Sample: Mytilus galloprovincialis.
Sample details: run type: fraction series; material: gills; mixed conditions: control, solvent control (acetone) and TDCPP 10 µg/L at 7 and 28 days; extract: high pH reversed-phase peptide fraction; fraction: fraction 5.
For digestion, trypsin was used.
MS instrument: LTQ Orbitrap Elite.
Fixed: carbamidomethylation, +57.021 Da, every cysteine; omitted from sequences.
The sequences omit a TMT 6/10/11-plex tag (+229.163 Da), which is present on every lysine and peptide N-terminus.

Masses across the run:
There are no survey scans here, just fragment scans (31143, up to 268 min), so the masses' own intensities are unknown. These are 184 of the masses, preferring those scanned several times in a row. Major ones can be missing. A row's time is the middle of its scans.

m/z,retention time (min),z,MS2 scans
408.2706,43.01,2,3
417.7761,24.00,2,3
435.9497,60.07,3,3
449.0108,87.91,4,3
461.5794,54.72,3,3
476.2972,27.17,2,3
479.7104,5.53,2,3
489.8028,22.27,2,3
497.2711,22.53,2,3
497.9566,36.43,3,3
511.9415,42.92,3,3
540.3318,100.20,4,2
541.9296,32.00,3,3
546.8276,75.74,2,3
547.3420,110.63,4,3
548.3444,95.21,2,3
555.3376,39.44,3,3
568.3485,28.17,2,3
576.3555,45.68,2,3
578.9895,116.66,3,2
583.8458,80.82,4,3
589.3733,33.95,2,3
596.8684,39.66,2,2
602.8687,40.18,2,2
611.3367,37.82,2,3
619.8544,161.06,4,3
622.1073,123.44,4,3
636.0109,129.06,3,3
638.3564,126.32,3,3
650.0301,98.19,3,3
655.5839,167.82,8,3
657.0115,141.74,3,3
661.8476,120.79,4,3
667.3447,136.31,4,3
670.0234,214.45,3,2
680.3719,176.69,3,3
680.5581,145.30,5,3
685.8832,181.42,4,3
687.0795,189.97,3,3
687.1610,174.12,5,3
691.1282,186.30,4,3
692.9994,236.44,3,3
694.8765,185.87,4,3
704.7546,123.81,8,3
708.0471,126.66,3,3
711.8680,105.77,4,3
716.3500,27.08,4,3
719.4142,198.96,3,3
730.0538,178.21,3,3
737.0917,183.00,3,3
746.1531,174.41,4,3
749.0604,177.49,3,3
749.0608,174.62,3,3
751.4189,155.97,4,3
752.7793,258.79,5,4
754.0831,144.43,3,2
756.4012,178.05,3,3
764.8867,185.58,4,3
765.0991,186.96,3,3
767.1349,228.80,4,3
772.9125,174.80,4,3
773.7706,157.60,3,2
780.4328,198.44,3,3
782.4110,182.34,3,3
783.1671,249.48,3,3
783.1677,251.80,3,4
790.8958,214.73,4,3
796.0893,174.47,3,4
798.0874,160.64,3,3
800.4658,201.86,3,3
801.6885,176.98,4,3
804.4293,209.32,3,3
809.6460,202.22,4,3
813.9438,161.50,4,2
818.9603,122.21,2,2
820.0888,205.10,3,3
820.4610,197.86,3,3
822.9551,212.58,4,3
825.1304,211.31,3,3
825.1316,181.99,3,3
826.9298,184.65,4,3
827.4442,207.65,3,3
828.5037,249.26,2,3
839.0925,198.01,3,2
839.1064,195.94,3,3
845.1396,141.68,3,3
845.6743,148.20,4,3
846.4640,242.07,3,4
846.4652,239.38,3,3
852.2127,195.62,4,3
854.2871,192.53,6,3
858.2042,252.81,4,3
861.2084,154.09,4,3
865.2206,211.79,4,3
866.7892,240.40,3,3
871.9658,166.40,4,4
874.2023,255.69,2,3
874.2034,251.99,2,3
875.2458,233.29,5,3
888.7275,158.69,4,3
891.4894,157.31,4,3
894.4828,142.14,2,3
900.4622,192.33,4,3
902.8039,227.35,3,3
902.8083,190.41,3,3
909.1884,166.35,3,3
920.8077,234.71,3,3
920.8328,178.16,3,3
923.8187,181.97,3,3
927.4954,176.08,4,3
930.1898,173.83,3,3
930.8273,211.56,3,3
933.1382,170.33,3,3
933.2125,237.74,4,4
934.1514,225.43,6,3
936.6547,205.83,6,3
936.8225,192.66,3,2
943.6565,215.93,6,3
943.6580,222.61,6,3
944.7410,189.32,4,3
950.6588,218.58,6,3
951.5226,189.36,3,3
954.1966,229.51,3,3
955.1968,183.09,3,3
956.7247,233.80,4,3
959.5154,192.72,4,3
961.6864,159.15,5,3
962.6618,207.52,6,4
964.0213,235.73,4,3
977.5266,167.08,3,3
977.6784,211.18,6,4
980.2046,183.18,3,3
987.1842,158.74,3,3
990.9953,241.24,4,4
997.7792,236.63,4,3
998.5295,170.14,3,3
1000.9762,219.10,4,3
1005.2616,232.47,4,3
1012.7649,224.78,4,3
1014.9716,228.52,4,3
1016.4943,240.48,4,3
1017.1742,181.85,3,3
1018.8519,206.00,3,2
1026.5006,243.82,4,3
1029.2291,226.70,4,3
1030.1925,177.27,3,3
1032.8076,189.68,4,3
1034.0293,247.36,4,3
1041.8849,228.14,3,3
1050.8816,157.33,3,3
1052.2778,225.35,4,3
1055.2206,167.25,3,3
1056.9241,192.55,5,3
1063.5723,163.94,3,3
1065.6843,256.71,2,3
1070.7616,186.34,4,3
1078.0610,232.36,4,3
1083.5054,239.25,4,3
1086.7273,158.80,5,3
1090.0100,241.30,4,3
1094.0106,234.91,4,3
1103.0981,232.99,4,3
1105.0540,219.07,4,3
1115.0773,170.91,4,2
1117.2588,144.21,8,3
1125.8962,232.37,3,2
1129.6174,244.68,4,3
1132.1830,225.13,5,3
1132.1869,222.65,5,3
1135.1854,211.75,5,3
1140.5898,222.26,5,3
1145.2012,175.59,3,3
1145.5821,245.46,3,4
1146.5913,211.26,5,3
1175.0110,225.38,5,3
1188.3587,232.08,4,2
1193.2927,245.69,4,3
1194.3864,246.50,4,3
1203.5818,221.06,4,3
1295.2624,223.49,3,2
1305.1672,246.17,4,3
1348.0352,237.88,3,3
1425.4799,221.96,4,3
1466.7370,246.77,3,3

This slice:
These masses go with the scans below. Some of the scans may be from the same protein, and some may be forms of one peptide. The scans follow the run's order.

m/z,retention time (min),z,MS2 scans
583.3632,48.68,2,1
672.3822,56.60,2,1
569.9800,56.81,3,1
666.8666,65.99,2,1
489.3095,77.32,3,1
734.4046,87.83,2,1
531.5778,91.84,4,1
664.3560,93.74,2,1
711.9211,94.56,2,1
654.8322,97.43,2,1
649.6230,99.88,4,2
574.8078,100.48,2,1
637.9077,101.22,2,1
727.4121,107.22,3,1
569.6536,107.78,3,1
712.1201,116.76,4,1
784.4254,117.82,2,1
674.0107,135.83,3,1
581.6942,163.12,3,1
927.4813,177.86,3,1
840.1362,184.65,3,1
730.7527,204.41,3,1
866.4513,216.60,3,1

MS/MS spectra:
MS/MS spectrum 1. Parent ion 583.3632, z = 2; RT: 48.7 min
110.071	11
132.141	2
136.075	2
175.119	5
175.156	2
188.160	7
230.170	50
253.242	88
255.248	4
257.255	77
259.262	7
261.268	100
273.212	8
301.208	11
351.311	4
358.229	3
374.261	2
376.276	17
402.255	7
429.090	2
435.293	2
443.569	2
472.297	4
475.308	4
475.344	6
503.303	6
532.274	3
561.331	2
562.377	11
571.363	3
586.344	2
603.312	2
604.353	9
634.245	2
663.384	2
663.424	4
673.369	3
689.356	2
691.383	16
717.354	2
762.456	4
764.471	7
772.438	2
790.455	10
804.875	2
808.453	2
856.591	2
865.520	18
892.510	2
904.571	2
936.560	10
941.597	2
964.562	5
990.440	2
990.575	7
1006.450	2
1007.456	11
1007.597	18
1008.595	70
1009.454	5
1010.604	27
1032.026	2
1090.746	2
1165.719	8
Putative peptide: ATTTSVK, confident
Source protein: Vitellogenin domain-containing protein (MGAL_10B068583, A0A8B6DJL7)
Peak annotations:
110.071	11	unknown
132.141	2	unknown
136.075	2	unknown
175.119	5	unknown
175.156	2	unknown
188.160	7	unknown
230.170	50	whole tag
253.242	88	unknown
255.248	4	unknown
257.255	77	unknown
259.262	7	unknown
261.268	100	unknown
273.212	8	a1
301.208	11	b1
351.311	4	unknown
358.229	3	unknown
374.261	2	a2
376.276	17	y1
402.255	7	b2
429.090	2	unknown
435.293	2	unknown
443.569	2	unknown
472.297	4	unknown
475.308	4	a3
475.344	6	y2
503.303	6	b3
532.274	3	unknown
561.331	2	unknown
562.377	11	y3
571.363	3	unknown
586.344	2	b4-H2O
603.312	2	unknown
604.353	9	b4
634.245	2	unknown
663.384	2	a5
663.424	4	y4
673.369	3	b5-H2O
689.356	2	unknown
691.383	16	b5
717.354	2	unknown
762.456	4	a6
764.471	7	y5
772.438	2	b6-H2O
790.455	10	b6
804.875	2	unknown
808.453	2	unknown
856.591	2	unknown
865.520	18	y6
892.510	2	unknown
904.571	2	unknown
936.560	10	unknown
941.597	2	unknown
964.562	5	unknown
990.440	2	unknown
990.575	7	unknown
1006.450	2	unknown
1007.456	11	unknown
1007.597	18	unknown
1008.595	70	unknown
1009.454	5	unknown
1010.604	27	unknown
1032.026	2	unknown
1090.746	2	unknown
1165.719	8	prec

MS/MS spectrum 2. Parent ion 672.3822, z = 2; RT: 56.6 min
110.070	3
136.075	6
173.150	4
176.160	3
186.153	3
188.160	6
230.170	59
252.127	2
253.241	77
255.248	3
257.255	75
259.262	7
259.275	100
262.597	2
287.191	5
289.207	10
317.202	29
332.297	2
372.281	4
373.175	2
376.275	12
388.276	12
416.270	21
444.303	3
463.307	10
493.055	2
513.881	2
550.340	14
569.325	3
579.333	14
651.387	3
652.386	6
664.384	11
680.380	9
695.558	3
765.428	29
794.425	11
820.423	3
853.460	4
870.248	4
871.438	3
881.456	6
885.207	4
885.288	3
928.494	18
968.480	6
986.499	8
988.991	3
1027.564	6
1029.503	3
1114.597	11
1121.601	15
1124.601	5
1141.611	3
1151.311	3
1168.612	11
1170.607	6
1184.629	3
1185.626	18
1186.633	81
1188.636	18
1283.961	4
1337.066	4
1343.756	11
Putative peptide: SVYTNSSK, confident
Source protein: Aspartate beta-hydroxylase (MGAL_10B069018, A0A8B6BDF7)
Peak annotations:
110.070	3	unknown
136.075	6	Y immonium
173.150	4	unknown
176.160	3	unknown
186.153	3	unknown
188.160	6	unknown
230.170	59	whole tag
252.127	2	unknown
253.241	77	unknown
255.248	3	unknown
257.255	75	unknown
259.262	7	unknown
259.275	100	unknown
262.597	2	unknown
287.191	5	unknown
289.207	10	a1
317.202	29	b1
332.297	2	unknown
372.281	4	unknown
373.175	2	unknown
376.275	12	y1
388.276	12	a2
416.270	21	b2
444.303	3	unknown
463.307	10	y2
493.055	2	unknown
513.881	2	unknown
550.340	14	y3
569.325	3	unknown
579.333	14	b3
651.387	3	unknown
652.386	6	a4
664.384	11	y4
680.380	9	b4
695.558	3	unknown
765.428	29	y5
794.425	11	b5
820.423	3	unknown
853.460	4	a6
870.248	4	unknown
871.438	3	unknown
881.456	6	b6
885.207	4	unknown
885.288	3	unknown
928.494	18	y6
968.480	6	b7
986.499	8	unknown
988.991	3	unknown
1027.564	6	y7
1029.503	3	unknown
1114.597	11	unknown
1121.601	15	unknown
1124.601	5	unknown
1141.611	3	unknown
1151.311	3	unknown
1168.612	11	unknown
1170.607	6	unknown
1184.629	3	unknown
1185.626	18	unknown
1186.633	81	unknown
1188.636	18	unknown
1283.961	4	unknown
1337.066	4	unknown
1343.756	11	prec

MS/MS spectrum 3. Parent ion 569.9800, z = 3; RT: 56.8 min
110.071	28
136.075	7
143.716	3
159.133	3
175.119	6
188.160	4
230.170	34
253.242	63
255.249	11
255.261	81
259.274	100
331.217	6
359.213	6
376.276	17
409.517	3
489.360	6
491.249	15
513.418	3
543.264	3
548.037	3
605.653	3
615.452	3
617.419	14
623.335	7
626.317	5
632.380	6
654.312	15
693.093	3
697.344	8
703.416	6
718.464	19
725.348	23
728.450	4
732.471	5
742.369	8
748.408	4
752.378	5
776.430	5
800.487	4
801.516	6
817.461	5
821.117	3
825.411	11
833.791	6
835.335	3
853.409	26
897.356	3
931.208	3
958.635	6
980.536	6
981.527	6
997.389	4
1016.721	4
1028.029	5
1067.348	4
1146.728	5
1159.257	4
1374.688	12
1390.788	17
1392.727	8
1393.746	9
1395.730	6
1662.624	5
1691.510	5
Putative peptide: TCYAQHTQIK, confident
Source protein: Small ribosomal subunit protein eS1 (MGAL_10B057105, A0A8B6CX88)
Peak annotations:
110.071	28	H immonium
136.075	7	Y immonium
143.716	3	unknown
159.133	3	unknown
175.119	6	unknown
188.160	4	unknown
230.170	34	whole tag
253.242	63	unknown
255.249	11	unknown
255.261	81	unknown
259.274	100	unknown
331.217	6	b1
359.213	6	unknown
376.276	17	y1
409.517	3	unknown
489.360	6	y2
491.249	15	b2
513.418	3	unknown
543.264	3	unknown
548.037	3	unknown
605.653	3	unknown
615.452	3	unknown
617.419	14	y3
623.335	7	unknown
626.317	5	a3
632.380	6	unknown
654.312	15	b3
693.093	3	unknown
697.344	8	unknown
703.416	6	unknown
718.464	19	y4
725.348	23	b4
728.450	4	unknown
732.471	5	unknown
742.369	8	unknown
748.408	4	unknown
752.378	5	unknown
776.430	5	unknown
800.487	4	unknown
801.516	6	unknown
817.461	5	unknown
821.117	3	unknown
825.411	11	a5
833.791	6	unknown
835.335	3	unknown
853.409	26	b5
897.356	3	unknown
931.208	3	unknown
958.635	6	unknown
980.536	6	unknown
981.527	6	unknown
997.389	4	unknown
1016.721	4	unknown
1028.029	5	unknown
1067.348	4	unknown
1146.728	5	unknown
1159.257	4	unknown
1374.688	12	unknown
1390.788	17	unknown
1392.727	8	unknown
1393.746	9	unknown
1395.730	6	unknown
1662.624	5	unknown
1691.510	5	unknown

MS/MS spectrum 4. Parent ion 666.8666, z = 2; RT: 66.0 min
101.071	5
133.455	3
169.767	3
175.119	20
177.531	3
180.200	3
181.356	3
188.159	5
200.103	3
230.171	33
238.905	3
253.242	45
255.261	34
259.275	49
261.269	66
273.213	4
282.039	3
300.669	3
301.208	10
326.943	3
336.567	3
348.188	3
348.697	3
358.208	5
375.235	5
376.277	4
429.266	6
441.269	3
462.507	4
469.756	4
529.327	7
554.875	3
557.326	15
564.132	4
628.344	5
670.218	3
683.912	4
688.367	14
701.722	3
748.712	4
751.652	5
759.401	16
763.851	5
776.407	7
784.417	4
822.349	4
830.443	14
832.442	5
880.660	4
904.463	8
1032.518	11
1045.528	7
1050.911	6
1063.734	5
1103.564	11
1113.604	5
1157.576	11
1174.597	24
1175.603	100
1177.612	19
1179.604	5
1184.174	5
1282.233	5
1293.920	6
Putative peptide: AQQMAAQSLR, confident
Source protein: Uncharacterized protein (MGAL_10B074874, A0A8B6BQS4)
Peak annotations:
101.071	5	Q immonium
133.455	3	unknown
169.767	3	unknown
175.119	20	y1
177.531	3	unknown
180.200	3	unknown
181.356	3	unknown
188.159	5	unknown
200.103	3	unknown
230.171	33	whole tag
238.905	3	unknown
253.242	45	unknown
255.261	34	unknown
259.275	49	unknown
261.269	66	unknown
273.213	4	a1
282.039	3	unknown
300.669	3	unknown
301.208	10	b1
326.943	3	unknown
336.567	3	unknown
348.188	3	unknown
348.697	3	unknown
358.208	5	y3-NH3
375.235	5	y3
376.277	4	unknown
429.266	6	b2
441.269	3	unknown
462.507	4	unknown
469.756	4	unknown
529.327	7	a3
554.875	3	unknown
557.326	15	b3
564.132	4	unknown
628.344	5	y6-NH3
670.218	3	unknown
683.912	4	unknown
688.367	14	b4
701.722	3	unknown
748.712	4	unknown
751.652	5	unknown
759.401	16	b5
763.851	5	unknown
776.407	7	y7
784.417	4	unknown
822.349	4	unknown
830.443	14	b6
832.442	5	unknown
880.660	4	unknown
904.463	8	y8
1032.518	11	y9
1045.528	7	b8
1050.911	6	unknown
1063.734	5	unknown
1103.564	11	unknown
1113.604	5	unknown
1157.576	11	unknown
1174.597	24	unknown
1175.603	100	unknown
1177.612	19	unknown
1179.604	5	unknown
1184.174	5	unknown
1282.233	5	unknown
1293.920	6	unknown

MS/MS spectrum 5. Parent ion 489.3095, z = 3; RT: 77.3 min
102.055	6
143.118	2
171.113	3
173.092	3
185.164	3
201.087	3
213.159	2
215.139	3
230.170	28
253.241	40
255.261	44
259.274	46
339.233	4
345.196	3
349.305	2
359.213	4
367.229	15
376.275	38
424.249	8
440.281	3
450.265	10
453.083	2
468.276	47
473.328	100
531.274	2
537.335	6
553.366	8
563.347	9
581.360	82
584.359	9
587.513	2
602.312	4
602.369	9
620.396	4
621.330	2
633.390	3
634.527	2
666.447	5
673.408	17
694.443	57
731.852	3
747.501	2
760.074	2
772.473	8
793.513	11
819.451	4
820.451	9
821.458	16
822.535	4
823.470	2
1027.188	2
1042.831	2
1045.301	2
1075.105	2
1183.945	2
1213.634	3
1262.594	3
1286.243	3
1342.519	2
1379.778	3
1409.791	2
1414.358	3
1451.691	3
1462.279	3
Putative peptide: HTLIVAEPK, confident
Source protein: Dolichyl-diphosphooligosaccharide--protein glycosyltransferase 48 kDa subunit (MGAL_10B064846, A0A8B6EYM9)
Peak annotations:
102.055	6	E immonium
143.118	2	internal VA-CO
171.113	3	internal VA
173.092	3	internal AE-CO
185.164	3	internal IV-CO
201.087	3	internal AE
213.159	2	internal IV
215.139	3	internal TL
230.170	28	whole tag
253.241	40	unknown
255.261	44	unknown
259.274	46	unknown
339.233	4	a1
345.196	3	unknown
349.305	2	unknown
359.213	4	unknown
367.229	15	b1
376.275	38	y1
424.249	8	unknown
440.281	3	a2
450.265	10	b2-H2O
453.083	2	unknown
468.276	47	b2
473.328	100	y2
531.274	2	unknown
537.335	6	unknown
553.366	8	a3
563.347	9	b3-H2O
581.360	82	b3
584.359	9	y3-H2O
587.513	2	unknown
602.312	4	unknown
602.369	9	y3
620.396	4	unknown
621.330	2	unknown
633.390	3	unknown
634.527	2	unknown
666.447	5	a4
673.408	17	y4
694.443	57	b4
731.852	3	unknown
747.501	2	unknown
760.074	2	unknown
772.473	8	y5
793.513	11	b5
819.451	4	unknown
820.451	9	unknown
821.458	16	unknown
822.535	4	unknown
823.470	2	unknown
1027.188	2	unknown
1042.831	2	unknown
1045.301	2	unknown
1075.105	2	unknown
1183.945	2	unknown
1213.634	3	unknown
1262.594	3	unknown
1286.243	3	unknown
1342.519	2	unknown
1379.778	3	unknown
1409.791	2	unknown
1414.358	3	unknown
1451.691	3	unknown
1462.279	3	unknown

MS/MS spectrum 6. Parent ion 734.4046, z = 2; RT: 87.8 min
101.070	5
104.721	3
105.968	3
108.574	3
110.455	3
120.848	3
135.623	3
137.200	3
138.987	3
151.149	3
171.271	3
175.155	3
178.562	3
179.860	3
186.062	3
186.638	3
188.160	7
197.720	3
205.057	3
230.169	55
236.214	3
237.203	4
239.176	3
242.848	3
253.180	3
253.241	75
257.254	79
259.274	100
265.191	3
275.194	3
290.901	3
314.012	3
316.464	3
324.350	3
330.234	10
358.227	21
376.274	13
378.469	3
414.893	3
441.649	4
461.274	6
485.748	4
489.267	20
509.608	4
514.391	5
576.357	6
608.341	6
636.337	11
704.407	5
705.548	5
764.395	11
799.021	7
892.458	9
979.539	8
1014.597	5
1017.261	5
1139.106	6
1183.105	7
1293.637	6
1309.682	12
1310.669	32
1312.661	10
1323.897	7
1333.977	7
Putative peptide: QMFQQAEK, confident
Source protein: Leucine zipper transcription factor-like protein 1 (MGAL_10B078269, A0A8B6EUH6)
Peak annotations:
101.070	5	Q immonium
104.721	3	unknown
105.968	3	unknown
108.574	3	unknown
110.455	3	unknown
120.848	3	unknown
135.623	3	unknown
137.200	3	unknown
138.987	3	unknown
151.149	3	unknown
171.271	3	unknown
175.155	3	unknown
178.562	3	unknown
179.860	3	unknown
186.062	3	unknown
186.638	3	unknown
188.160	7	unknown
197.720	3	unknown
205.057	3	unknown
230.169	55	whole tag
236.214	3	unknown
237.203	4	unknown
239.176	3	unknown
242.848	3	unknown
253.180	3	unknown
253.241	75	unknown
257.254	79	unknown
259.274	100	unknown
265.191	3	unknown
275.194	3	unknown
290.901	3	unknown
314.012	3	unknown
316.464	3	unknown
324.350	3	unknown
330.234	10	a1
358.227	21	b1
376.274	13	y1
378.469	3	unknown
414.893	3	unknown
441.649	4	unknown
461.274	6	a2
485.748	4	unknown
489.267	20	b2
509.608	4	unknown
514.391	5	unknown
576.357	6	y3
608.341	6	a3
636.337	11	b3
704.407	5	y4
705.548	5	unknown
764.395	11	b4
799.021	7	unknown
892.458	9	b5
979.539	8	y6
1014.597	5	unknown
1017.261	5	unknown
1139.106	6	unknown
1183.105	7	unknown
1293.637	6	unknown
1309.682	12	unknown
1310.669	32	unknown
1312.661	10	unknown
1323.897	7	unknown
1333.977	7	unknown

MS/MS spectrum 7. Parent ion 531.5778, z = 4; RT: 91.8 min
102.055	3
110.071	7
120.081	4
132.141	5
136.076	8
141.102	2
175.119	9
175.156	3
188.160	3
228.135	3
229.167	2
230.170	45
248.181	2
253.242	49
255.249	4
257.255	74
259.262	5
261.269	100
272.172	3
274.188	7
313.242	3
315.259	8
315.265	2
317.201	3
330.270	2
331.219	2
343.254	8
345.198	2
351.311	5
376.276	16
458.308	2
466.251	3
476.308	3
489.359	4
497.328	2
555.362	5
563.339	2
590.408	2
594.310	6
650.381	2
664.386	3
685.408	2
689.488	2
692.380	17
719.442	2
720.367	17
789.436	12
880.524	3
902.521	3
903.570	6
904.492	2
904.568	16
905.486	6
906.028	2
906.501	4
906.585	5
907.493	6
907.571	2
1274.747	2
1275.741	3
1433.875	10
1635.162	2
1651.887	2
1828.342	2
Putative peptide: no reliable match

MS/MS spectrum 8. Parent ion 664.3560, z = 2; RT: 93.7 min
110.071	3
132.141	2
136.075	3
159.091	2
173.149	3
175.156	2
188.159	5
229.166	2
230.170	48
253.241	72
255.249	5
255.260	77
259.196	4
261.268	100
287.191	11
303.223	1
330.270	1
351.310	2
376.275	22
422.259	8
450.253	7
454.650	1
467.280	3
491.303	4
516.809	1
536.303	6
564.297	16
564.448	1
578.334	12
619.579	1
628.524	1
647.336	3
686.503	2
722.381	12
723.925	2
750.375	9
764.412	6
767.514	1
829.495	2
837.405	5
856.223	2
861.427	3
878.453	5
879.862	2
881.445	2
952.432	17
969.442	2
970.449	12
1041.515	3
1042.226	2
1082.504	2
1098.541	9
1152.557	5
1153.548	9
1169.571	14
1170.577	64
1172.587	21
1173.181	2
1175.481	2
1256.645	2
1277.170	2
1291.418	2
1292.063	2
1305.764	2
Putative peptide: GYNWSDK, confident
Source protein: DUF5580 domain-containing protein (MGAL_10B053419, A0A8B6D7Z3)
Peak annotations:
110.071	3	unknown
132.141	2	unknown
136.075	3	Y immonium
159.091	2	W immonium
173.149	3	unknown
175.156	2	unknown
188.159	5	unknown
229.166	2	unknown
230.170	48	whole tag
253.241	72	unknown
255.249	5	unknown
255.260	77	unknown
259.196	4	a1
261.268	100	unknown
287.191	11	b1
303.223	1	unknown
330.270	1	unknown
351.310	2	unknown
376.275	22	y1
422.259	8	a2
450.253	7	b2
454.650	1	unknown
467.280	3	unknown
491.303	4	y2
516.809	1	unknown
536.303	6	a3
564.297	16	b3
564.448	1	unknown
578.334	12	y3
619.579	1	unknown
628.524	1	unknown
647.336	3	unknown
686.503	2	unknown
722.381	12	a4
723.925	2	unknown
750.375	9	b4
764.412	6	y4
767.514	1	unknown
829.495	2	unknown
837.405	5	b5
856.223	2	unknown
861.427	3	y5-NH3
878.453	5	y5
879.862	2	unknown
881.445	2	unknown
952.432	17	b6
969.442	2	unknown
970.449	12	unknown
1041.515	3	y6
1042.226	2	unknown
1082.504	2	unknown
1098.541	9	unknown
1152.557	5	unknown
1153.548	9	unknown
1169.571	14	unknown
1170.577	64	unknown
1172.587	21	unknown
1173.181	2	unknown
1175.481	2	unknown
1256.645	2	unknown
1277.170	2	unknown
1291.418	2	unknown
1292.063	2	unknown
1305.764	2	unknown

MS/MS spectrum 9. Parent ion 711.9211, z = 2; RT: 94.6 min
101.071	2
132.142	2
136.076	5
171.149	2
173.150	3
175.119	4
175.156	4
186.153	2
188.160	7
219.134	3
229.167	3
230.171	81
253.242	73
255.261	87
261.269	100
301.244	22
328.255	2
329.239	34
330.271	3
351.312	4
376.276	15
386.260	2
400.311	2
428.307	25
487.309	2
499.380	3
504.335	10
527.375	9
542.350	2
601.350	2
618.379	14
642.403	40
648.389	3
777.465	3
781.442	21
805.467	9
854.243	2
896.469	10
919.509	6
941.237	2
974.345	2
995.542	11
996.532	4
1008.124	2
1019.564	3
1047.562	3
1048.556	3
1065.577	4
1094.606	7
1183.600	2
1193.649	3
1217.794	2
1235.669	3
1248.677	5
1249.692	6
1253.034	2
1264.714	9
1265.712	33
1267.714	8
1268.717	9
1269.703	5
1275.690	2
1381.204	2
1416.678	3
Putative peptide: VVVDYNQK, confident
Source protein: MORN repeat-containing protein 5 (MGAL_10B077355, A0A8B6CAQ2)
Peak annotations:
101.071	2	Q immonium
132.142	2	unknown
136.076	5	Y immonium
171.149	2	unknown
173.150	3	unknown
175.119	4	unknown
175.156	4	unknown
186.153	2	unknown
188.160	7	unknown
219.134	3	unknown
229.167	3	unknown
230.171	81	whole tag
253.242	73	unknown
255.261	87	unknown
261.269	100	unknown
301.244	22	a1
328.255	2	unknown
329.239	34	b1
330.271	3	unknown
351.312	4	unknown
376.276	15	y1
386.260	2	unknown
400.311	2	a2
428.307	25	b2
487.309	2	y2-NH3
499.380	3	a3
504.335	10	y2
527.375	9	b3
542.350	2	unknown
601.350	2	y3-NH3
618.379	14	y3
642.403	40	b4
648.389	3	unknown
777.465	3	unknown
781.442	21	y4
805.467	9	b5
854.243	2	unknown
896.469	10	y5
919.509	6	b6
941.237	2	unknown
974.345	2	unknown
995.542	11	y6
996.532	4	unknown
1008.124	2	unknown
1019.564	3	unknown
1047.562	3	b7
1048.556	3	unknown
1065.577	4	unknown
1094.606	7	y7
1183.600	2	unknown
1193.649	3	unknown
1217.794	2	unknown
1235.669	3	unknown
1248.677	5	unknown
1249.692	6	unknown
1253.034	2	unknown
1264.714	9	unknown
1265.712	33	unknown
1267.714	8	unknown
1268.717	9	unknown
1269.703	5	unknown
1275.690	2	unknown
1381.204	2	unknown
1416.678	3	unknown

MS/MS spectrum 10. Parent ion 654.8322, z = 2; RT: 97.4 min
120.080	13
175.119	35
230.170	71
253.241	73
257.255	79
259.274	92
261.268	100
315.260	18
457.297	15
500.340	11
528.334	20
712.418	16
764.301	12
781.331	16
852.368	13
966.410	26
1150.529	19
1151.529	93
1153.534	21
Putative peptide: INAPSFCDR, confident
Source protein: phosphatidylinositol-3,4,5-trisphosphate 5-phosphatase (MGAL_10B061752, A0A8B6HDW2)
Peak annotations:
120.080	13	F immonium
175.119	35	y1
230.170	71	whole tag
253.241	73	unknown
257.255	79	unknown
259.274	92	unknown
261.268	100	unknown
315.260	18	a1
457.297	15	b2
500.340	11	a3
528.334	20	b3
712.418	16	b5
764.301	12	y6-NH3
781.331	16	y6
852.368	13	y7
966.410	26	y8
1150.529	19	unknown
1151.529	93	unknown
1153.534	21	unknown

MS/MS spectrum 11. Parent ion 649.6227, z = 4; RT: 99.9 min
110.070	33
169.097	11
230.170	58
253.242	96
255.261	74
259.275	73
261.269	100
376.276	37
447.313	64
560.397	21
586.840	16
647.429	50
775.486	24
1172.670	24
Putative peptide: LKQNDDHPAETLQSIAK, probable
Source protein: Kynureninase (KYNU, A0A8B6D2X9)
Peak annotations:
110.070	33	H immonium
169.097	11	unknown
230.170	58	whole tag
253.242	96	unknown
255.261	74	unknown
259.275	73	unknown
261.269	100	unknown
376.276	37	y1
447.313	64	y2
560.397	21	y3
586.840	16	b6^2
647.429	50	y4
775.486	24	y5
1172.670	24	b6

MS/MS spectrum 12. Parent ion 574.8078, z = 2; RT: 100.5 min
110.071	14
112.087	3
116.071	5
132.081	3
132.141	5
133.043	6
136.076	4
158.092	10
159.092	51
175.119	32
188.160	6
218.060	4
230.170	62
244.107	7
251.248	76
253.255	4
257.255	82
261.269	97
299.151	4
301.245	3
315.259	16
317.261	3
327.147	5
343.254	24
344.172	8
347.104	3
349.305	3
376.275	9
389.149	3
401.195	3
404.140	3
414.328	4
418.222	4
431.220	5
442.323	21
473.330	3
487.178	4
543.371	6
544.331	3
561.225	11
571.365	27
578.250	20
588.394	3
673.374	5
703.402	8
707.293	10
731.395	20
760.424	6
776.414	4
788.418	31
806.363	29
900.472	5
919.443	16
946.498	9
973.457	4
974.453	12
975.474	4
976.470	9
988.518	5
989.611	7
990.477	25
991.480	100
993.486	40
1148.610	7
Putative peptide: LVECGWR, confident
Source protein: Transcription and mRNA export factor ENY2 (MGAL_10B004158, A0A8B6C6N7)
Peak annotations:
110.071	14	unknown
112.087	3	R-NH3 immonium
116.071	5	unknown
132.081	3	unknown
132.141	5	unknown
133.043	6	C(cam) immonium
136.076	4	unknown
158.092	10	y1-NH3
159.092	51	W immonium
175.119	32	y1
188.160	6	unknown
218.060	4	unknown
230.170	62	whole tag
244.107	7	unknown
251.248	76	unknown
253.255	4	unknown
257.255	82	unknown
261.269	97	unknown
299.151	4	unknown
301.245	3	unknown
315.259	16	a1
317.261	3	unknown
327.147	5	unknown
343.254	24	b1
344.172	8	y2-NH3
347.104	3	internal ECG
349.305	3	unknown
376.275	9	unknown
389.149	3	internal VEC
401.195	3	y3-NH3
404.140	3	internal CGW
414.328	4	a2
418.222	4	y3
431.220	5	unknown
442.323	21	b2
473.330	3	unknown
487.178	4	unknown
543.371	6	a3
544.331	3	unknown
561.225	11	y4-NH3
571.365	27	b3
578.250	20	y4
588.394	3	unknown
673.374	5	unknown
703.402	8	a4
707.293	10	y5
731.395	20	b4
760.424	6	a5
776.414	4	unknown
788.418	31	b5
806.363	29	y6
900.472	5	unknown
919.443	16	unknown
946.498	9	unknown
973.457	4	unknown
974.453	12	unknown
975.474	4	unknown
976.470	9	unknown
988.518	5	unknown
989.611	7	unknown
990.477	25	unknown
991.480	100	unknown
993.486	40	unknown
1148.610	7	prec

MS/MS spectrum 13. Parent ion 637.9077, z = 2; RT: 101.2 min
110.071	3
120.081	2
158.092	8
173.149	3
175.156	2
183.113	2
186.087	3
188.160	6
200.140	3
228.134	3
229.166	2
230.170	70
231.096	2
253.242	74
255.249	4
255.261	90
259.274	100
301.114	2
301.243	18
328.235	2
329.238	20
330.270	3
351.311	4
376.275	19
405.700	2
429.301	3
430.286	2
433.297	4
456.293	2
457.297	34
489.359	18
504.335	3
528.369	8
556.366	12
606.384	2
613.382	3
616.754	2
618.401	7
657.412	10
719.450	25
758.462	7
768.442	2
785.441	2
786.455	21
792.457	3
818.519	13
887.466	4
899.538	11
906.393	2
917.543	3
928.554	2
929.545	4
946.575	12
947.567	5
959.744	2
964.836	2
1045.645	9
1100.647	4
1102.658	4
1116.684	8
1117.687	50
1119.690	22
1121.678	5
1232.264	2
Putative peptide: VQVTELK, probable
Source protein: Sulfhydryl light chain (MGAL_10B031769, A0A8B6CFE5)
Peak annotations:
110.071	3	unknown
120.081	2	unknown
158.092	8	unknown
173.149	3	unknown
175.156	2	unknown
183.113	2	unknown
186.087	3	unknown
188.160	6	unknown
200.140	3	unknown
228.134	3	unknown
229.166	2	unknown
230.170	70	whole tag
231.096	2	unknown
253.242	74	unknown
255.249	4	unknown
255.261	90	unknown
259.274	100	unknown
301.114	2	unknown
301.243	18	a1
328.235	2	unknown
329.238	20	b1
330.270	3	unknown
351.311	4	unknown
376.275	19	y1
405.700	2	unknown
429.301	3	a2
430.286	2	unknown
433.297	4	unknown
456.293	2	unknown
457.297	34	b2
489.359	18	y2
504.335	3	unknown
528.369	8	a3
556.366	12	b3
606.384	2	unknown
613.382	3	unknown
616.754	2	unknown
618.401	7	y3
657.412	10	b4
719.450	25	y4
758.462	7	a5
768.442	2	b5-H2O
785.441	2	unknown
786.455	21	b5
792.457	3	unknown
818.519	13	y5
887.466	4	unknown
899.538	11	b6
906.393	2	unknown
917.543	3	unknown
928.554	2	unknown
929.545	4	y6-NH3
946.575	12	y6
947.567	5	unknown
959.744	2	unknown
964.836	2	unknown
1045.645	9	unknown
1100.647	4	unknown
1102.658	4	unknown
1116.684	8	unknown
1117.687	50	unknown
1119.690	22	unknown
1121.678	5	unknown
1232.264	2	unknown

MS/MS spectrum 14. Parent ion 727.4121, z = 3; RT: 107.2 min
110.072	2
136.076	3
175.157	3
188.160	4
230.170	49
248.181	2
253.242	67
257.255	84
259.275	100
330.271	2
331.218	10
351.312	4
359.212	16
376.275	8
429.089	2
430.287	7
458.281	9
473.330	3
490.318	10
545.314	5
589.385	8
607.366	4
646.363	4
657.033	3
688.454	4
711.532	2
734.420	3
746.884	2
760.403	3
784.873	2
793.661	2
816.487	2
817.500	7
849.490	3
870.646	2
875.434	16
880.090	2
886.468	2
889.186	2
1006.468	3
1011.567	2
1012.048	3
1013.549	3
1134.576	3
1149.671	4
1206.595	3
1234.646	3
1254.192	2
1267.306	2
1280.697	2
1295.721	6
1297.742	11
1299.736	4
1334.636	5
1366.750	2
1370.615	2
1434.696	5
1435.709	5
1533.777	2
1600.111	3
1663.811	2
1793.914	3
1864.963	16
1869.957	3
Putative peptide: EVSTNDMKEVVNK, confident
Source protein: Small ribosomal subunit protein eS1 (MGAL_10B057105, A0A8B6CX88)
Peak annotations:
110.072	2	unknown
136.076	3	unknown
175.157	3	unknown
188.160	4	unknown
230.170	49	whole tag
248.181	2	unknown
253.242	67	unknown
257.255	84	unknown
259.275	100	unknown
330.271	2	unknown
331.218	10	a1
351.312	4	unknown
359.212	16	b1
376.275	8	y1
429.089	2	unknown
430.287	7	a2
458.281	9	b2
473.330	3	unknown
490.318	10	y2
545.314	5	b3
589.385	8	y3
607.366	4	unknown
646.363	4	b4
657.033	3	unknown
688.454	4	y4
711.532	2	unknown
734.420	3	unknown
746.884	2	b9^2
760.403	3	b5
784.873	2	unknown
793.661	2	unknown
816.487	2	unknown
817.500	7	y5
849.490	3	unknown
870.646	2	unknown
875.434	16	b6
880.090	2	unknown
886.468	2	unknown
889.186	2	unknown
1006.468	3	b7
1011.567	2	unknown
1012.048	3	unknown
1013.549	3	unknown
1134.576	3	unknown
1149.671	4	unknown
1206.595	3	unknown
1234.646	3	unknown
1254.192	2	unknown
1267.306	2	unknown
1280.697	2	unknown
1295.721	6	unknown
1297.742	11	unknown
1299.736	4	unknown
1334.636	5	unknown
1366.750	2	unknown
1370.615	2	unknown
1434.696	5	unknown
1435.709	5	unknown
1533.777	2	unknown
1600.111	3	unknown
1663.811	2	unknown
1793.914	3	unknown
1864.963	16	unknown
1869.957	3	unknown

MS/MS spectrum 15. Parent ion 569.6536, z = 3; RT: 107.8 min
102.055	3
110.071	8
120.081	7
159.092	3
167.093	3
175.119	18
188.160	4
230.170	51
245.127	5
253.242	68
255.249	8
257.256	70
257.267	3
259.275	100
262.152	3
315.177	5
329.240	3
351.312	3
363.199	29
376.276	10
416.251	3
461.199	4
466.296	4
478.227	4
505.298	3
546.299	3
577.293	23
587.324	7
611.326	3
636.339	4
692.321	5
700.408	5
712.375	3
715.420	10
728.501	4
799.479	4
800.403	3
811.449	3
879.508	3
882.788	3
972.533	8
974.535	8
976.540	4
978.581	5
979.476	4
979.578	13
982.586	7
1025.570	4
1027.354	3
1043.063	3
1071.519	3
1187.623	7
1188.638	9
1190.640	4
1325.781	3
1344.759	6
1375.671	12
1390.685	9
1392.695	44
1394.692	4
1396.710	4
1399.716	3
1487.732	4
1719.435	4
Putative peptide: WEKLDVDTSR, confident
Source protein: Transglutaminase 1 (MGAL_10B082882, A0A8B6EMR0)
Peak annotations:
102.055	3	E immonium
110.071	8	unknown
120.081	7	unknown
159.092	3	W immonium
167.093	3	unknown
175.119	18	y1
188.160	4	unknown
230.170	51	whole tag
245.127	5	y2-NH3
253.242	68	unknown
255.249	8	unknown
257.256	70	unknown
257.267	3	unknown
259.275	100	unknown
262.152	3	y2
315.177	5	unknown
329.240	3	unknown
351.312	3	unknown
363.199	29	y3
376.276	10	unknown
416.251	3	b1
461.199	4	y4-NH3
466.296	4	unknown
478.227	4	y4
505.298	3	unknown
546.299	3	unknown
577.293	23	y5
587.324	7	unknown
611.326	3	unknown
636.339	4	unknown
692.321	5	y6
700.408	5	unknown
712.375	3	unknown
715.420	10	unknown
728.501	4	unknown
799.479	4	unknown
800.403	3	unknown
811.449	3	unknown
879.508	3	unknown
882.788	3	unknown
972.533	8	unknown
974.535	8	unknown
976.540	4	unknown
978.581	5	unknown
979.476	4	unknown
979.578	13	unknown
982.586	7	unknown
1025.570	4	unknown
1027.354	3	unknown
1043.063	3	unknown
1071.519	3	unknown
1187.623	7	unknown
1188.638	9	unknown
1190.640	4	unknown
1325.781	3	unknown
1344.759	6	b7
1375.671	12	unknown
1390.685	9	unknown
1392.695	44	unknown
1394.692	4	unknown
1396.710	4	unknown
1399.716	3	unknown
1487.732	4	unknown
1719.435	4	unknown

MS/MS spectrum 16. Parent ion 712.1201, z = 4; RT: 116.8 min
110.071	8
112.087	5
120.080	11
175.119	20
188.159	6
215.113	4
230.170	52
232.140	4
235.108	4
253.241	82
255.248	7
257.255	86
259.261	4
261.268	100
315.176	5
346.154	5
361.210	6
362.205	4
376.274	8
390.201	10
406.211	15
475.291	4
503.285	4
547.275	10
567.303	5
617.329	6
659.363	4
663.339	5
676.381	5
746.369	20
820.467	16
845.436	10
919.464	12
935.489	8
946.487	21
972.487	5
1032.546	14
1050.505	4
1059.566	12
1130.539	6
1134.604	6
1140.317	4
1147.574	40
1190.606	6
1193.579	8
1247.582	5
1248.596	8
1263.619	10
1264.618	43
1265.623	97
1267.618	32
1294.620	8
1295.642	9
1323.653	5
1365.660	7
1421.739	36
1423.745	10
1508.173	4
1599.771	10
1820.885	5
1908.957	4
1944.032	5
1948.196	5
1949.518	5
Putative peptide: MADKDNIAYAFPDDGACKR, confident
Source protein: Ribose-phosphate pyrophosphokinase (MGAL_10B001490, A0A8B6F652)
Peak annotations:
110.071	8	unknown
112.087	5	R-NH3 immonium
120.080	11	F immonium
175.119	20	y1
188.159	6	unknown
215.113	4	unknown
230.170	52	whole tag
232.140	4	unknown
235.108	4	unknown
253.241	82	unknown
255.248	7	unknown
257.255	86	unknown
259.261	4	unknown
261.268	100	unknown
315.176	5	unknown
346.154	5	unknown
361.210	6	b1
362.205	4	unknown
376.274	8	unknown
390.201	10	unknown
406.211	15	unknown
475.291	4	unknown
503.285	4	unknown
547.275	10	b3
567.303	5	b6^2
617.329	6	unknown
659.363	4	b8^2
663.339	5	unknown
676.381	5	unknown
746.369	20	unknown
820.467	16	y5
845.436	10	unknown
919.464	12	unknown
935.489	8	y6
946.487	21	unknown
972.487	5	unknown
1032.546	14	unknown
1050.505	4	y7
1059.566	12	unknown
1130.539	6	y8-NH3
1134.604	6	unknown
1140.317	4	unknown
1147.574	40	y8
1190.606	6	unknown
1193.579	8	unknown
1247.582	5	unknown
1248.596	8	unknown
1263.619	10	unknown
1264.618	43	unknown
1265.623	97	unknown
1267.618	32	unknown
1294.620	8	y9
1295.642	9	unknown
1323.653	5	unknown
1365.660	7	y10
1421.739	36	unknown
1423.745	10	unknown
1508.173	4	unknown
1599.771	10	y12
1820.885	5	unknown
1908.957	4	unknown
1944.032	5	unknown
1948.196	5	unknown
1949.518	5	unknown

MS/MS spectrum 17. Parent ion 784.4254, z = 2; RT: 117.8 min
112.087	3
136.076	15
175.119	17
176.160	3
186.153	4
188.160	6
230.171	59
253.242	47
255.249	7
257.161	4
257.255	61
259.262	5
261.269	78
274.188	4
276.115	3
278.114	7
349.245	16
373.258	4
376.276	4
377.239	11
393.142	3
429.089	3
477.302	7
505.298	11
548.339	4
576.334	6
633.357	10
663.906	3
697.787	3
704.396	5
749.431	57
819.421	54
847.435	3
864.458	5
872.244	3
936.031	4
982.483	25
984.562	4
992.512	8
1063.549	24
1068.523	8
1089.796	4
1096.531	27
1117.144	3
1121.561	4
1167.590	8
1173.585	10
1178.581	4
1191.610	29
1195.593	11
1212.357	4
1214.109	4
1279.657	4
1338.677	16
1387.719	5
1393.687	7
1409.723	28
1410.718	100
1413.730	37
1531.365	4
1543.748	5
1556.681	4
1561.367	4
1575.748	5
Putative peptide: FQAGADYNVVVR, confident
Source protein: Galectin (A0A0C5Q4G0)
Peak annotations:
112.087	3	R-NH3 immonium
136.076	15	Y immonium
175.119	17	y1
176.160	3	unknown
186.153	4	unknown
188.160	6	unknown
230.171	59	whole tag
253.242	47	unknown
255.249	7	unknown
257.161	4	y2-NH3
257.255	61	unknown
259.262	5	unknown
261.269	78	unknown
274.188	4	y2
276.115	3	unknown
278.114	7	unknown
349.245	16	a1
373.258	4	y3
376.276	4	unknown
377.239	11	b1
393.142	3	internal DYN
429.089	3	unknown
477.302	7	a2
505.298	11	b2
548.339	4	a3
576.334	6	b3
633.357	10	b4
663.906	3	unknown
697.787	3	unknown
704.396	5	b5
749.431	57	y6
819.421	54	b6
847.435	3	y7-NH3
864.458	5	y7
872.244	3	unknown
936.031	4	unknown
982.483	25	b7
984.562	4	unknown
992.512	8	y9
1063.549	24	y10
1068.523	8	unknown
1089.796	4	unknown
1096.531	27	b8
1117.144	3	unknown
1121.561	4	unknown
1167.590	8	unknown
1173.585	10	unknown
1178.581	4	b9-NH3
1191.610	29	y11
1195.593	11	b9
1212.357	4	unknown
1214.109	4	unknown
1279.657	4	unknown
1338.677	16	unknown
1387.719	5	unknown
1393.687	7	unknown
1409.723	28	unknown
1410.718	100	unknown
1413.730	37	unknown
1531.365	4	unknown
1543.748	5	unknown
1556.681	4	unknown
1561.367	4	unknown
1575.748	5	unknown

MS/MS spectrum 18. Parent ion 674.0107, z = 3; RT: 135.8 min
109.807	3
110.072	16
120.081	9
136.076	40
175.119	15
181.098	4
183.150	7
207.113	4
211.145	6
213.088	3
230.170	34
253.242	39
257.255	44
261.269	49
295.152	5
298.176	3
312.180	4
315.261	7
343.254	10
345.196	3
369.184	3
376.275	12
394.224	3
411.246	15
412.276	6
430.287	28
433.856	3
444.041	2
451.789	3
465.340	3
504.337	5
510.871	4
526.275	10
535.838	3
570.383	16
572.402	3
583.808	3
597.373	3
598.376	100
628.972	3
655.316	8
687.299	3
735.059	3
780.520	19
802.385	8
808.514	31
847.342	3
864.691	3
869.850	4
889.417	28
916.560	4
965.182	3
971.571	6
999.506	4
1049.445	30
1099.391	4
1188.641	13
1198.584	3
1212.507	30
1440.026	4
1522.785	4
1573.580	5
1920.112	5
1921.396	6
Putative peptide: ISPAPLYCSFEDVHR, confident
Source protein: Kynureninase (KYNU, A0A8B6D2X9)
Peak annotations:
109.807	3	unknown
110.072	16	H immonium
120.081	9	F immonium
136.076	40	Y immonium
175.119	15	y1
181.098	4	unknown
183.150	7	internal PL-CO
207.113	4	unknown
211.145	6	internal PL
213.088	3	unknown
230.170	34	whole tag
253.242	39	unknown
257.255	44	unknown
261.269	49	unknown
295.152	5	y2-NH3
298.176	3	unknown
312.180	4	y2
315.261	7	a1
343.254	10	b1
345.196	3	unknown
369.184	3	unknown
376.275	12	unknown
394.224	3	y3-NH3
411.246	15	y3
412.276	6	b2-H2O
430.287	28	b2
433.856	3	unknown
444.041	2	unknown
451.789	3	unknown
465.340	3	unknown
504.337	5	unknown
510.871	4	unknown
526.275	10	y4
535.838	3	unknown
570.383	16	a4
572.402	3	unknown
583.808	3	unknown
597.373	3	unknown
598.376	100	b4
628.972	3	unknown
655.316	8	y5
687.299	3	unknown
735.059	3	unknown
780.520	19	a6
802.385	8	y6
808.514	31	b6
847.342	3	unknown
864.691	3	unknown
869.850	4	unknown
889.417	28	y7
916.560	4	unknown
965.182	3	unknown
971.571	6	b7
999.506	4	unknown
1049.445	30	y8
1099.391	4	unknown
1188.641	13	unknown
1198.584	3	unknown
1212.507	30	y9
1440.026	4	unknown
1522.785	4	unknown
1573.580	5	unknown
1920.112	5	unknown
1921.396	6	unknown

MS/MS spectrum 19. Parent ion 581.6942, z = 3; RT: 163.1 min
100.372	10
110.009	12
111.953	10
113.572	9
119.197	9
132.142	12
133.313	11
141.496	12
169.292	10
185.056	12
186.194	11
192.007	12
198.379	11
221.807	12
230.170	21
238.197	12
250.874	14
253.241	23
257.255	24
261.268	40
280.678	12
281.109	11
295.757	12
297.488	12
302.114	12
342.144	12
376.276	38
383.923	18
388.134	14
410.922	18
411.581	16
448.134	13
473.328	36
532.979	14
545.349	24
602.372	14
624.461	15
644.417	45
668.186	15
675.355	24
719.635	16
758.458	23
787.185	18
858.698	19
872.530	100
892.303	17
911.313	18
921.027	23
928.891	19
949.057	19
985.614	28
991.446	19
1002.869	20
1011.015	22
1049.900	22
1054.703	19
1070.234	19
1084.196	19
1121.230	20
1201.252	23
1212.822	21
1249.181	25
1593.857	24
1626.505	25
Putative peptide: TITVLDIGVEPK, confident
Source protein: Transglutaminase 1 (MGAL_10B082882, A0A8B6EMR0)
Peak annotations:
100.372	10	unknown
110.009	12	unknown
111.953	10	unknown
113.572	9	unknown
119.197	9	unknown
132.142	12	unknown
133.313	11	unknown
141.496	12	unknown
169.292	10	unknown
185.056	12	unknown
186.194	11	unknown
192.007	12	unknown
198.379	11	unknown
221.807	12	unknown
230.170	21	whole tag
238.197	12	unknown
250.874	14	unknown
253.241	23	unknown
257.255	24	unknown
261.268	40	unknown
280.678	12	unknown
281.109	11	unknown
295.757	12	unknown
297.488	12	unknown
302.114	12	unknown
342.144	12	unknown
376.276	38	y1
383.923	18	unknown
388.134	14	unknown
410.922	18	unknown
411.581	16	unknown
448.134	13	unknown
473.328	36	y2
532.979	14	unknown
545.349	24	b3
602.372	14	y3
624.461	15	unknown
644.417	45	b4
668.186	15	unknown
675.355	24	unknown
719.635	16	unknown
758.458	23	y5
787.185	18	unknown
858.698	19	unknown
872.530	100	b6
892.303	17	unknown
911.313	18	unknown
921.027	23	unknown
928.891	19	unknown
949.057	19	unknown
985.614	28	b7
991.446	19	unknown
1002.869	20	unknown
1011.015	22	unknown
1049.900	22	unknown
1054.703	19	unknown
1070.234	19	unknown
1084.196	19	unknown
1121.230	20	unknown
1201.252	23	unknown
1212.822	21	unknown
1249.181	25	unknown
1593.857	24	unknown
1626.505	25	unknown

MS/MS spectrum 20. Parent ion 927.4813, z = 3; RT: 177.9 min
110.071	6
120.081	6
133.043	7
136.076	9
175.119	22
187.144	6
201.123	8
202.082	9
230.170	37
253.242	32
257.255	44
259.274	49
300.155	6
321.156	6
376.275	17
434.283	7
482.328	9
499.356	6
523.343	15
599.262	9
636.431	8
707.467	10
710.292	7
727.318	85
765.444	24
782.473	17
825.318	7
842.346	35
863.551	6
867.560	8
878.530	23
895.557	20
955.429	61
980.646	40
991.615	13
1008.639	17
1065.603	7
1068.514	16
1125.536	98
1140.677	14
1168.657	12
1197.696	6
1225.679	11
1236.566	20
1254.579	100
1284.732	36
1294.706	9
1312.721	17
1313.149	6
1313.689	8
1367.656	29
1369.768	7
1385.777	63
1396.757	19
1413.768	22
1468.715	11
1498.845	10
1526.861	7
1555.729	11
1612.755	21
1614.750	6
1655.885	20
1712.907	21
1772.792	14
Putative peptide: LRPGELICGSTIEGILDQCTYR, confident
Source protein: Doublecortin domain-containing protein (MGAL_10B034924, A0A8B6HHC7)
Peak annotations:
110.071	6	unknown
120.081	6	unknown
133.043	7	C(cam) immonium
136.076	9	Y immonium
175.119	22	y1
187.144	6	unknown
201.123	8	unknown
202.082	9	unknown
230.170	37	whole tag
253.242	32	unknown
257.255	44	unknown
259.274	49	unknown
300.155	6	internal GEL
321.156	6	y2-NH3
376.275	17	unknown
434.283	7	unknown
482.328	9	b2-NH3
499.356	6	b2
523.343	15	unknown
599.262	9	y4
636.431	8	unknown
707.467	10	unknown
710.292	7	y5-NH3
727.318	85	y5
765.444	24	b5-NH3
782.473	17	b5
825.318	7	y6-NH3
842.346	35	y6
863.551	6	unknown
867.560	8	a6
878.530	23	b6-NH3
895.557	20	b6
955.429	61	y7
980.646	40	a7
991.615	13	b7-NH3
1008.639	17	b7
1065.603	7	unknown
1068.514	16	y8
1125.536	98	y9
1140.677	14	a8
1168.657	12	b8
1197.696	6	a9
1225.679	11	b9
1236.566	20	y10-H2O
1254.579	100	y10
1284.732	36	a10
1294.706	9	b10-H2O
1312.721	17	b10
1313.149	6	unknown
1313.689	8	unknown
1367.656	29	y11
1369.768	7	unknown
1385.777	63	a11
1396.757	19	b11-NH3
1413.768	22	b11
1468.715	11	y12
1498.845	10	unknown
1526.861	7	b12
1555.729	11	y13
1612.755	21	y14
1614.750	6	unknown
1655.885	20	b13
1712.907	21	b14
1772.792	14	y15

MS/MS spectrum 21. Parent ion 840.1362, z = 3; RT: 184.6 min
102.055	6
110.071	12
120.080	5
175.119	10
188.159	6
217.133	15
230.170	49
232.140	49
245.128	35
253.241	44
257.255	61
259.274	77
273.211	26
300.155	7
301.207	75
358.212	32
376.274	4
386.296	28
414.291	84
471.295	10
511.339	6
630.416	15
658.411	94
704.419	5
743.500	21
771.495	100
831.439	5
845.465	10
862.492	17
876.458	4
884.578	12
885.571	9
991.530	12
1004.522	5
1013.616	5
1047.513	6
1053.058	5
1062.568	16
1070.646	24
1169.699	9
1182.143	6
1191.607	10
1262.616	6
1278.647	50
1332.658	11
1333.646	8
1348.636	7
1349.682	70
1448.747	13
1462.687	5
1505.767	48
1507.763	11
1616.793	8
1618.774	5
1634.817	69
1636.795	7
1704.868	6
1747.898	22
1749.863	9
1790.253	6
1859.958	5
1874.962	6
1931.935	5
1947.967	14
Putative peptide: ALPFLIEGVASEAEGTKDGR, confident
Source protein: Aspartate beta-hydroxylase (MGAL_10B069018, A0A8B6BDF7)
Peak annotations:
102.055	6	E immonium
110.071	12	unknown
120.080	5	F immonium
175.119	10	y1
188.159	6	unknown
217.133	15	internal PF-CO
230.170	49	whole tag
232.140	49	y2
245.128	35	internal PF
253.241	44	unknown
257.255	61	unknown
259.274	77	unknown
273.211	26	a1
300.155	7	internal IEG
301.207	75	b1
358.212	32	internal LPF
376.274	4	unknown
386.296	28	a2
414.291	84	b2
471.295	10	internal LPFL
511.339	6	b3
630.416	15	a4
658.411	94	b4
704.419	5	y4
743.500	21	a5
771.495	100	b5
831.439	5	unknown
845.465	10	y6-NH3
862.492	17	y6
876.458	4	unknown
884.578	12	b6
885.571	9	unknown
991.530	12	y7
1004.522	5	y17^2
1013.616	5	b7
1047.513	6	unknown
1053.058	5	y18^2
1062.568	16	y8
1070.646	24	b8
1169.699	9	b9
1182.143	6	unknown
1191.607	10	y9
1262.616	6	unknown
1278.647	50	y10
1332.658	11	y11-NH3
1333.646	8	unknown
1348.636	7	unknown
1349.682	70	y11
1448.747	13	y12
1462.687	5	unknown
1505.767	48	y13
1507.763	11	unknown
1616.793	8	y14-H2O
1618.774	5	unknown
1634.817	69	y14
1636.795	7	unknown
1704.868	6	unknown
1747.898	22	y15
1749.863	9	unknown
1790.253	6	unknown
1859.958	5	unknown
1874.962	6	unknown
1931.935	5	unknown
1947.967	14	unknown

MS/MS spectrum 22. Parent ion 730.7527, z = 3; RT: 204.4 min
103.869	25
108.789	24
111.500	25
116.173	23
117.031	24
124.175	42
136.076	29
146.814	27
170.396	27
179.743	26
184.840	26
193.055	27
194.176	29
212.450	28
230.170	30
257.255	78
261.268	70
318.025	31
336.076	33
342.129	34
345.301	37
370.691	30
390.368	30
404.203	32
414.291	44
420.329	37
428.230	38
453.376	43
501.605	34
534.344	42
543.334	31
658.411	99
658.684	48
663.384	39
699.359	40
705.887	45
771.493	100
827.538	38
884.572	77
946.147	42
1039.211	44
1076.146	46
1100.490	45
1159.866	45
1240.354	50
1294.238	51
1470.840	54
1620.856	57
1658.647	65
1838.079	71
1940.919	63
Relative to scan 21, this peptide measures about 328.15 Da lighter. The peaks in common include that scan's b2, b4, b5 and b6. Shifted by that mass: that scan's y6 to 534.34 (y3 here), y7 to 663.38 (y4 here).
Putative peptide: ALPFLIEGVASEAEGTK, probable
Source protein: Aspartate beta-hydroxylase (MGAL_10B069018, A0A8B6BDF7)
Peak annotations:
103.869	25	unknown
108.789	24	unknown
111.500	25	unknown
116.173	23	unknown
117.031	24	unknown
124.175	42	unknown
136.076	29	unknown
146.814	27	unknown
170.396	27	unknown
179.743	26	unknown
184.840	26	unknown
193.055	27	unknown
194.176	29	unknown
212.450	28	unknown
230.170	30	whole tag
257.255	78	unknown
261.268	70	unknown
318.025	31	unknown
336.076	33	unknown
342.129	34	unknown
345.301	37	unknown
370.691	30	unknown
390.368	30	unknown
404.203	32	unknown
414.291	44	b2
420.329	37	unknown
428.230	38	unknown
453.376	43	unknown
501.605	34	unknown
534.344	42	y3
543.334	31	unknown
658.411	99	b4
658.684	48	unknown
663.384	39	y4
699.359	40	unknown
705.887	45	unknown
771.493	100	b5
827.538	38	unknown
884.572	77	b6
946.147	42	unknown
1039.211	44	unknown
1076.146	46	unknown
1100.490	45	unknown
1159.866	45	unknown
1240.354	50	unknown
1294.238	51	unknown
1470.840	54	unknown
1620.856	57	unknown
1658.647	65	unknown
1838.079	71	unknown
1940.919	63	unknown

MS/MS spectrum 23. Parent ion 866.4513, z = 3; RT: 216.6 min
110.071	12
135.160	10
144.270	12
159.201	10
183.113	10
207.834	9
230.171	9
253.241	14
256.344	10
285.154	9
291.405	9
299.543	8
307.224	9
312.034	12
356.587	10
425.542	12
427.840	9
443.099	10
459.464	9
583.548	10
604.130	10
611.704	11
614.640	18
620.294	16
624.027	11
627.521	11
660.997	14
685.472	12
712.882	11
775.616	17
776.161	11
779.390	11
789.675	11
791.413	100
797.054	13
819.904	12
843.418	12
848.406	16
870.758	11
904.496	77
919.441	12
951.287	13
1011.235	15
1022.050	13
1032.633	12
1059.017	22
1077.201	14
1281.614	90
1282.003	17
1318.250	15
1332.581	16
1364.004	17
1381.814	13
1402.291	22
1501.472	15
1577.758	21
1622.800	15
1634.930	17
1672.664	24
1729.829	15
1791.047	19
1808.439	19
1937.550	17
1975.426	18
Putative peptide: VAFEDILAEVPGAHAIDCVWR, probable
Source protein: Caveolin (MGAL_10B067227, A0A8B6EZY1)
Peak annotations:
110.071	12	H immonium
135.160	10	unknown
144.270	12	unknown
159.201	10	unknown
183.113	10	unknown
207.834	9	unknown
230.171	9	whole tag
253.241	14	unknown
256.344	10	unknown
285.154	9	unknown
291.405	9	unknown
299.543	8	unknown
307.224	9	unknown
312.034	12	unknown
356.587	10	unknown
425.542	12	unknown
427.840	9	unknown
443.099	10	unknown
459.464	9	unknown
583.548	10	unknown
604.130	10	unknown
611.704	11	unknown
614.640	18	unknown
620.294	16	y4
624.027	11	unknown
627.521	11	unknown
660.997	14	unknown
685.472	12	unknown
712.882	11	unknown
775.616	17	unknown
776.161	11	unknown
779.390	11	unknown
789.675	11	unknown
791.413	100	b5
797.054	13	unknown
819.904	12	unknown
843.418	12	unknown
848.406	16	y6
870.758	11	unknown
904.496	77	b6
919.441	12	y7
951.287	13	unknown
1011.235	15	unknown
1022.050	13	unknown
1032.633	12	unknown
1059.017	22	unknown
1077.201	14	unknown
1281.614	90	y11
1282.003	17	unknown
1318.250	15	unknown
1332.581	16	unknown
1364.004	17	unknown
1381.814	13	unknown
1402.291	22	unknown
1501.472	15	unknown
1577.758	21	unknown
1622.800	15	unknown
1634.930	17	unknown
1672.664	24	unknown
1729.829	15	unknown
1791.047	19	unknown
1808.439	19	unknown
1937.550	17	unknown
1975.426	18	unknown

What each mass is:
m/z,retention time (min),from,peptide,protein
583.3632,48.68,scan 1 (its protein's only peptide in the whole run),ATTTSVK,Vitellogenin domain-containing protein (A0A8B6DJL7) (rests on one peptide)
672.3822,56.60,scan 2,SVYTNSSK,Aspartate beta-hydroxylase (A0A8B6BDF7)
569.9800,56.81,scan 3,TCYAQHTQIK,Small ribosomal subunit protein eS1 (A0A8B6CX88)
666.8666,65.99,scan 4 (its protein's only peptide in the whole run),AQQMAAQSLR,Uncharacterized protein (A0A8B6BQS4) (rests on one peptide)
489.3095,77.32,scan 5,HTLIVAEPK,Dolichyl-diphosphooligosaccharide--protein glycosyltransferase 48 kDa subunit (A0A8B6EYM9)
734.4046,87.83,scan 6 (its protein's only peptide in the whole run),QMFQQAEK,Leucine zipper transcription factor-like protein 1 (A0A8B6EUH6) (rests on one peptide)
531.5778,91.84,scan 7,not assigned,-
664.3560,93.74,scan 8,GYNWSDK,DUF5580 domain-containing protein (A0A8B6D7Z3)
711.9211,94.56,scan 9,VVVDYNQK,MORN repeat-containing protein 5 (A0A8B6CAQ2)
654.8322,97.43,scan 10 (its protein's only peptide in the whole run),INAPSFCDR,"phosphatidylinositol-3,4,5-trisphosphate 5-phosphatase (A0A8B6HDW2) (rests on one peptide)"
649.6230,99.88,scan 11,LKQNDDHPAETLQSIAK,KYNU
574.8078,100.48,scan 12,LVECGWR,Transcription and mRNA export factor ENY2 (A0A8B6C6N7)
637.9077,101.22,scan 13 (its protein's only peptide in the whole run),VQVTELK,Sulfhydryl light chain (A0A8B6CFE5) (rests on one peptide)
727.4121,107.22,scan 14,EVSTNDMKEVVNK,Small ribosomal subunit protein eS1 (A0A8B6CX88)
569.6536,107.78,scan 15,WEKLDVDTSR,Transglutaminase 1 (A0A8B6EMR0)
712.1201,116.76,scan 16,MADKDNIAYAFPDDGACKR,Ribose-phosphate pyrophosphokinase (A0A8B6F652)
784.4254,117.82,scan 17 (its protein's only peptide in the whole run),FQAGADYNVVVR,Galectin (A0A0C5Q4G0) (rests on one peptide)
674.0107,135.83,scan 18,ISPAPLYCSFEDVHR,KYNU
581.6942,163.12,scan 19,TITVLDIGVEPK,Transglutaminase 1 (A0A8B6EMR0)
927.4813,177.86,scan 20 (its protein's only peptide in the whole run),LRPGELICGSTIEGILDQCTYR,Doublecortin domain-containing protein (A0A8B6HHC7) (rests on one peptide)
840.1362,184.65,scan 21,ALPFLIEGVASEAEGTKDGR,Aspartate beta-hydroxylase (A0A8B6BDF7)
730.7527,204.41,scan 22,ALPFLIEGVASEAEGTK,Aspartate beta-hydroxylase (A0A8B6BDF7)
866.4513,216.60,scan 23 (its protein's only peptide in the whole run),VAFEDILAEVPGAHAIDCVWR,Caveolin (A0A8B6EZY1) (rests on one peptide)

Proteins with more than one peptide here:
- Scans 2, 21 and 22: 3 peptides of Aspartate beta-hydroxylase (MGAL_10B069018, A0A8B6BDF7). These scans cover residues 8-15 and 816-835 of its 900 residues.
- Scans 3 and 14: 2 peptides of Small ribosomal subunit protein eS1 (MGAL_10B057105, A0A8B6CX88). These scans cover residues 136-145 and 158-170 of its 246 residues.
- Scans 11 and 18: 2 peptides of Kynureninase (KYNU, A0A8B6D2X9). These scans cover residues 9-25 and 450-464 of its 482 residues.
- Scans 15 and 19: 2 peptides of Transglutaminase 1 (MGAL_10B082882, A0A8B6EMR0). These scans cover residues 585-594 and 700-711 of its 880 residues.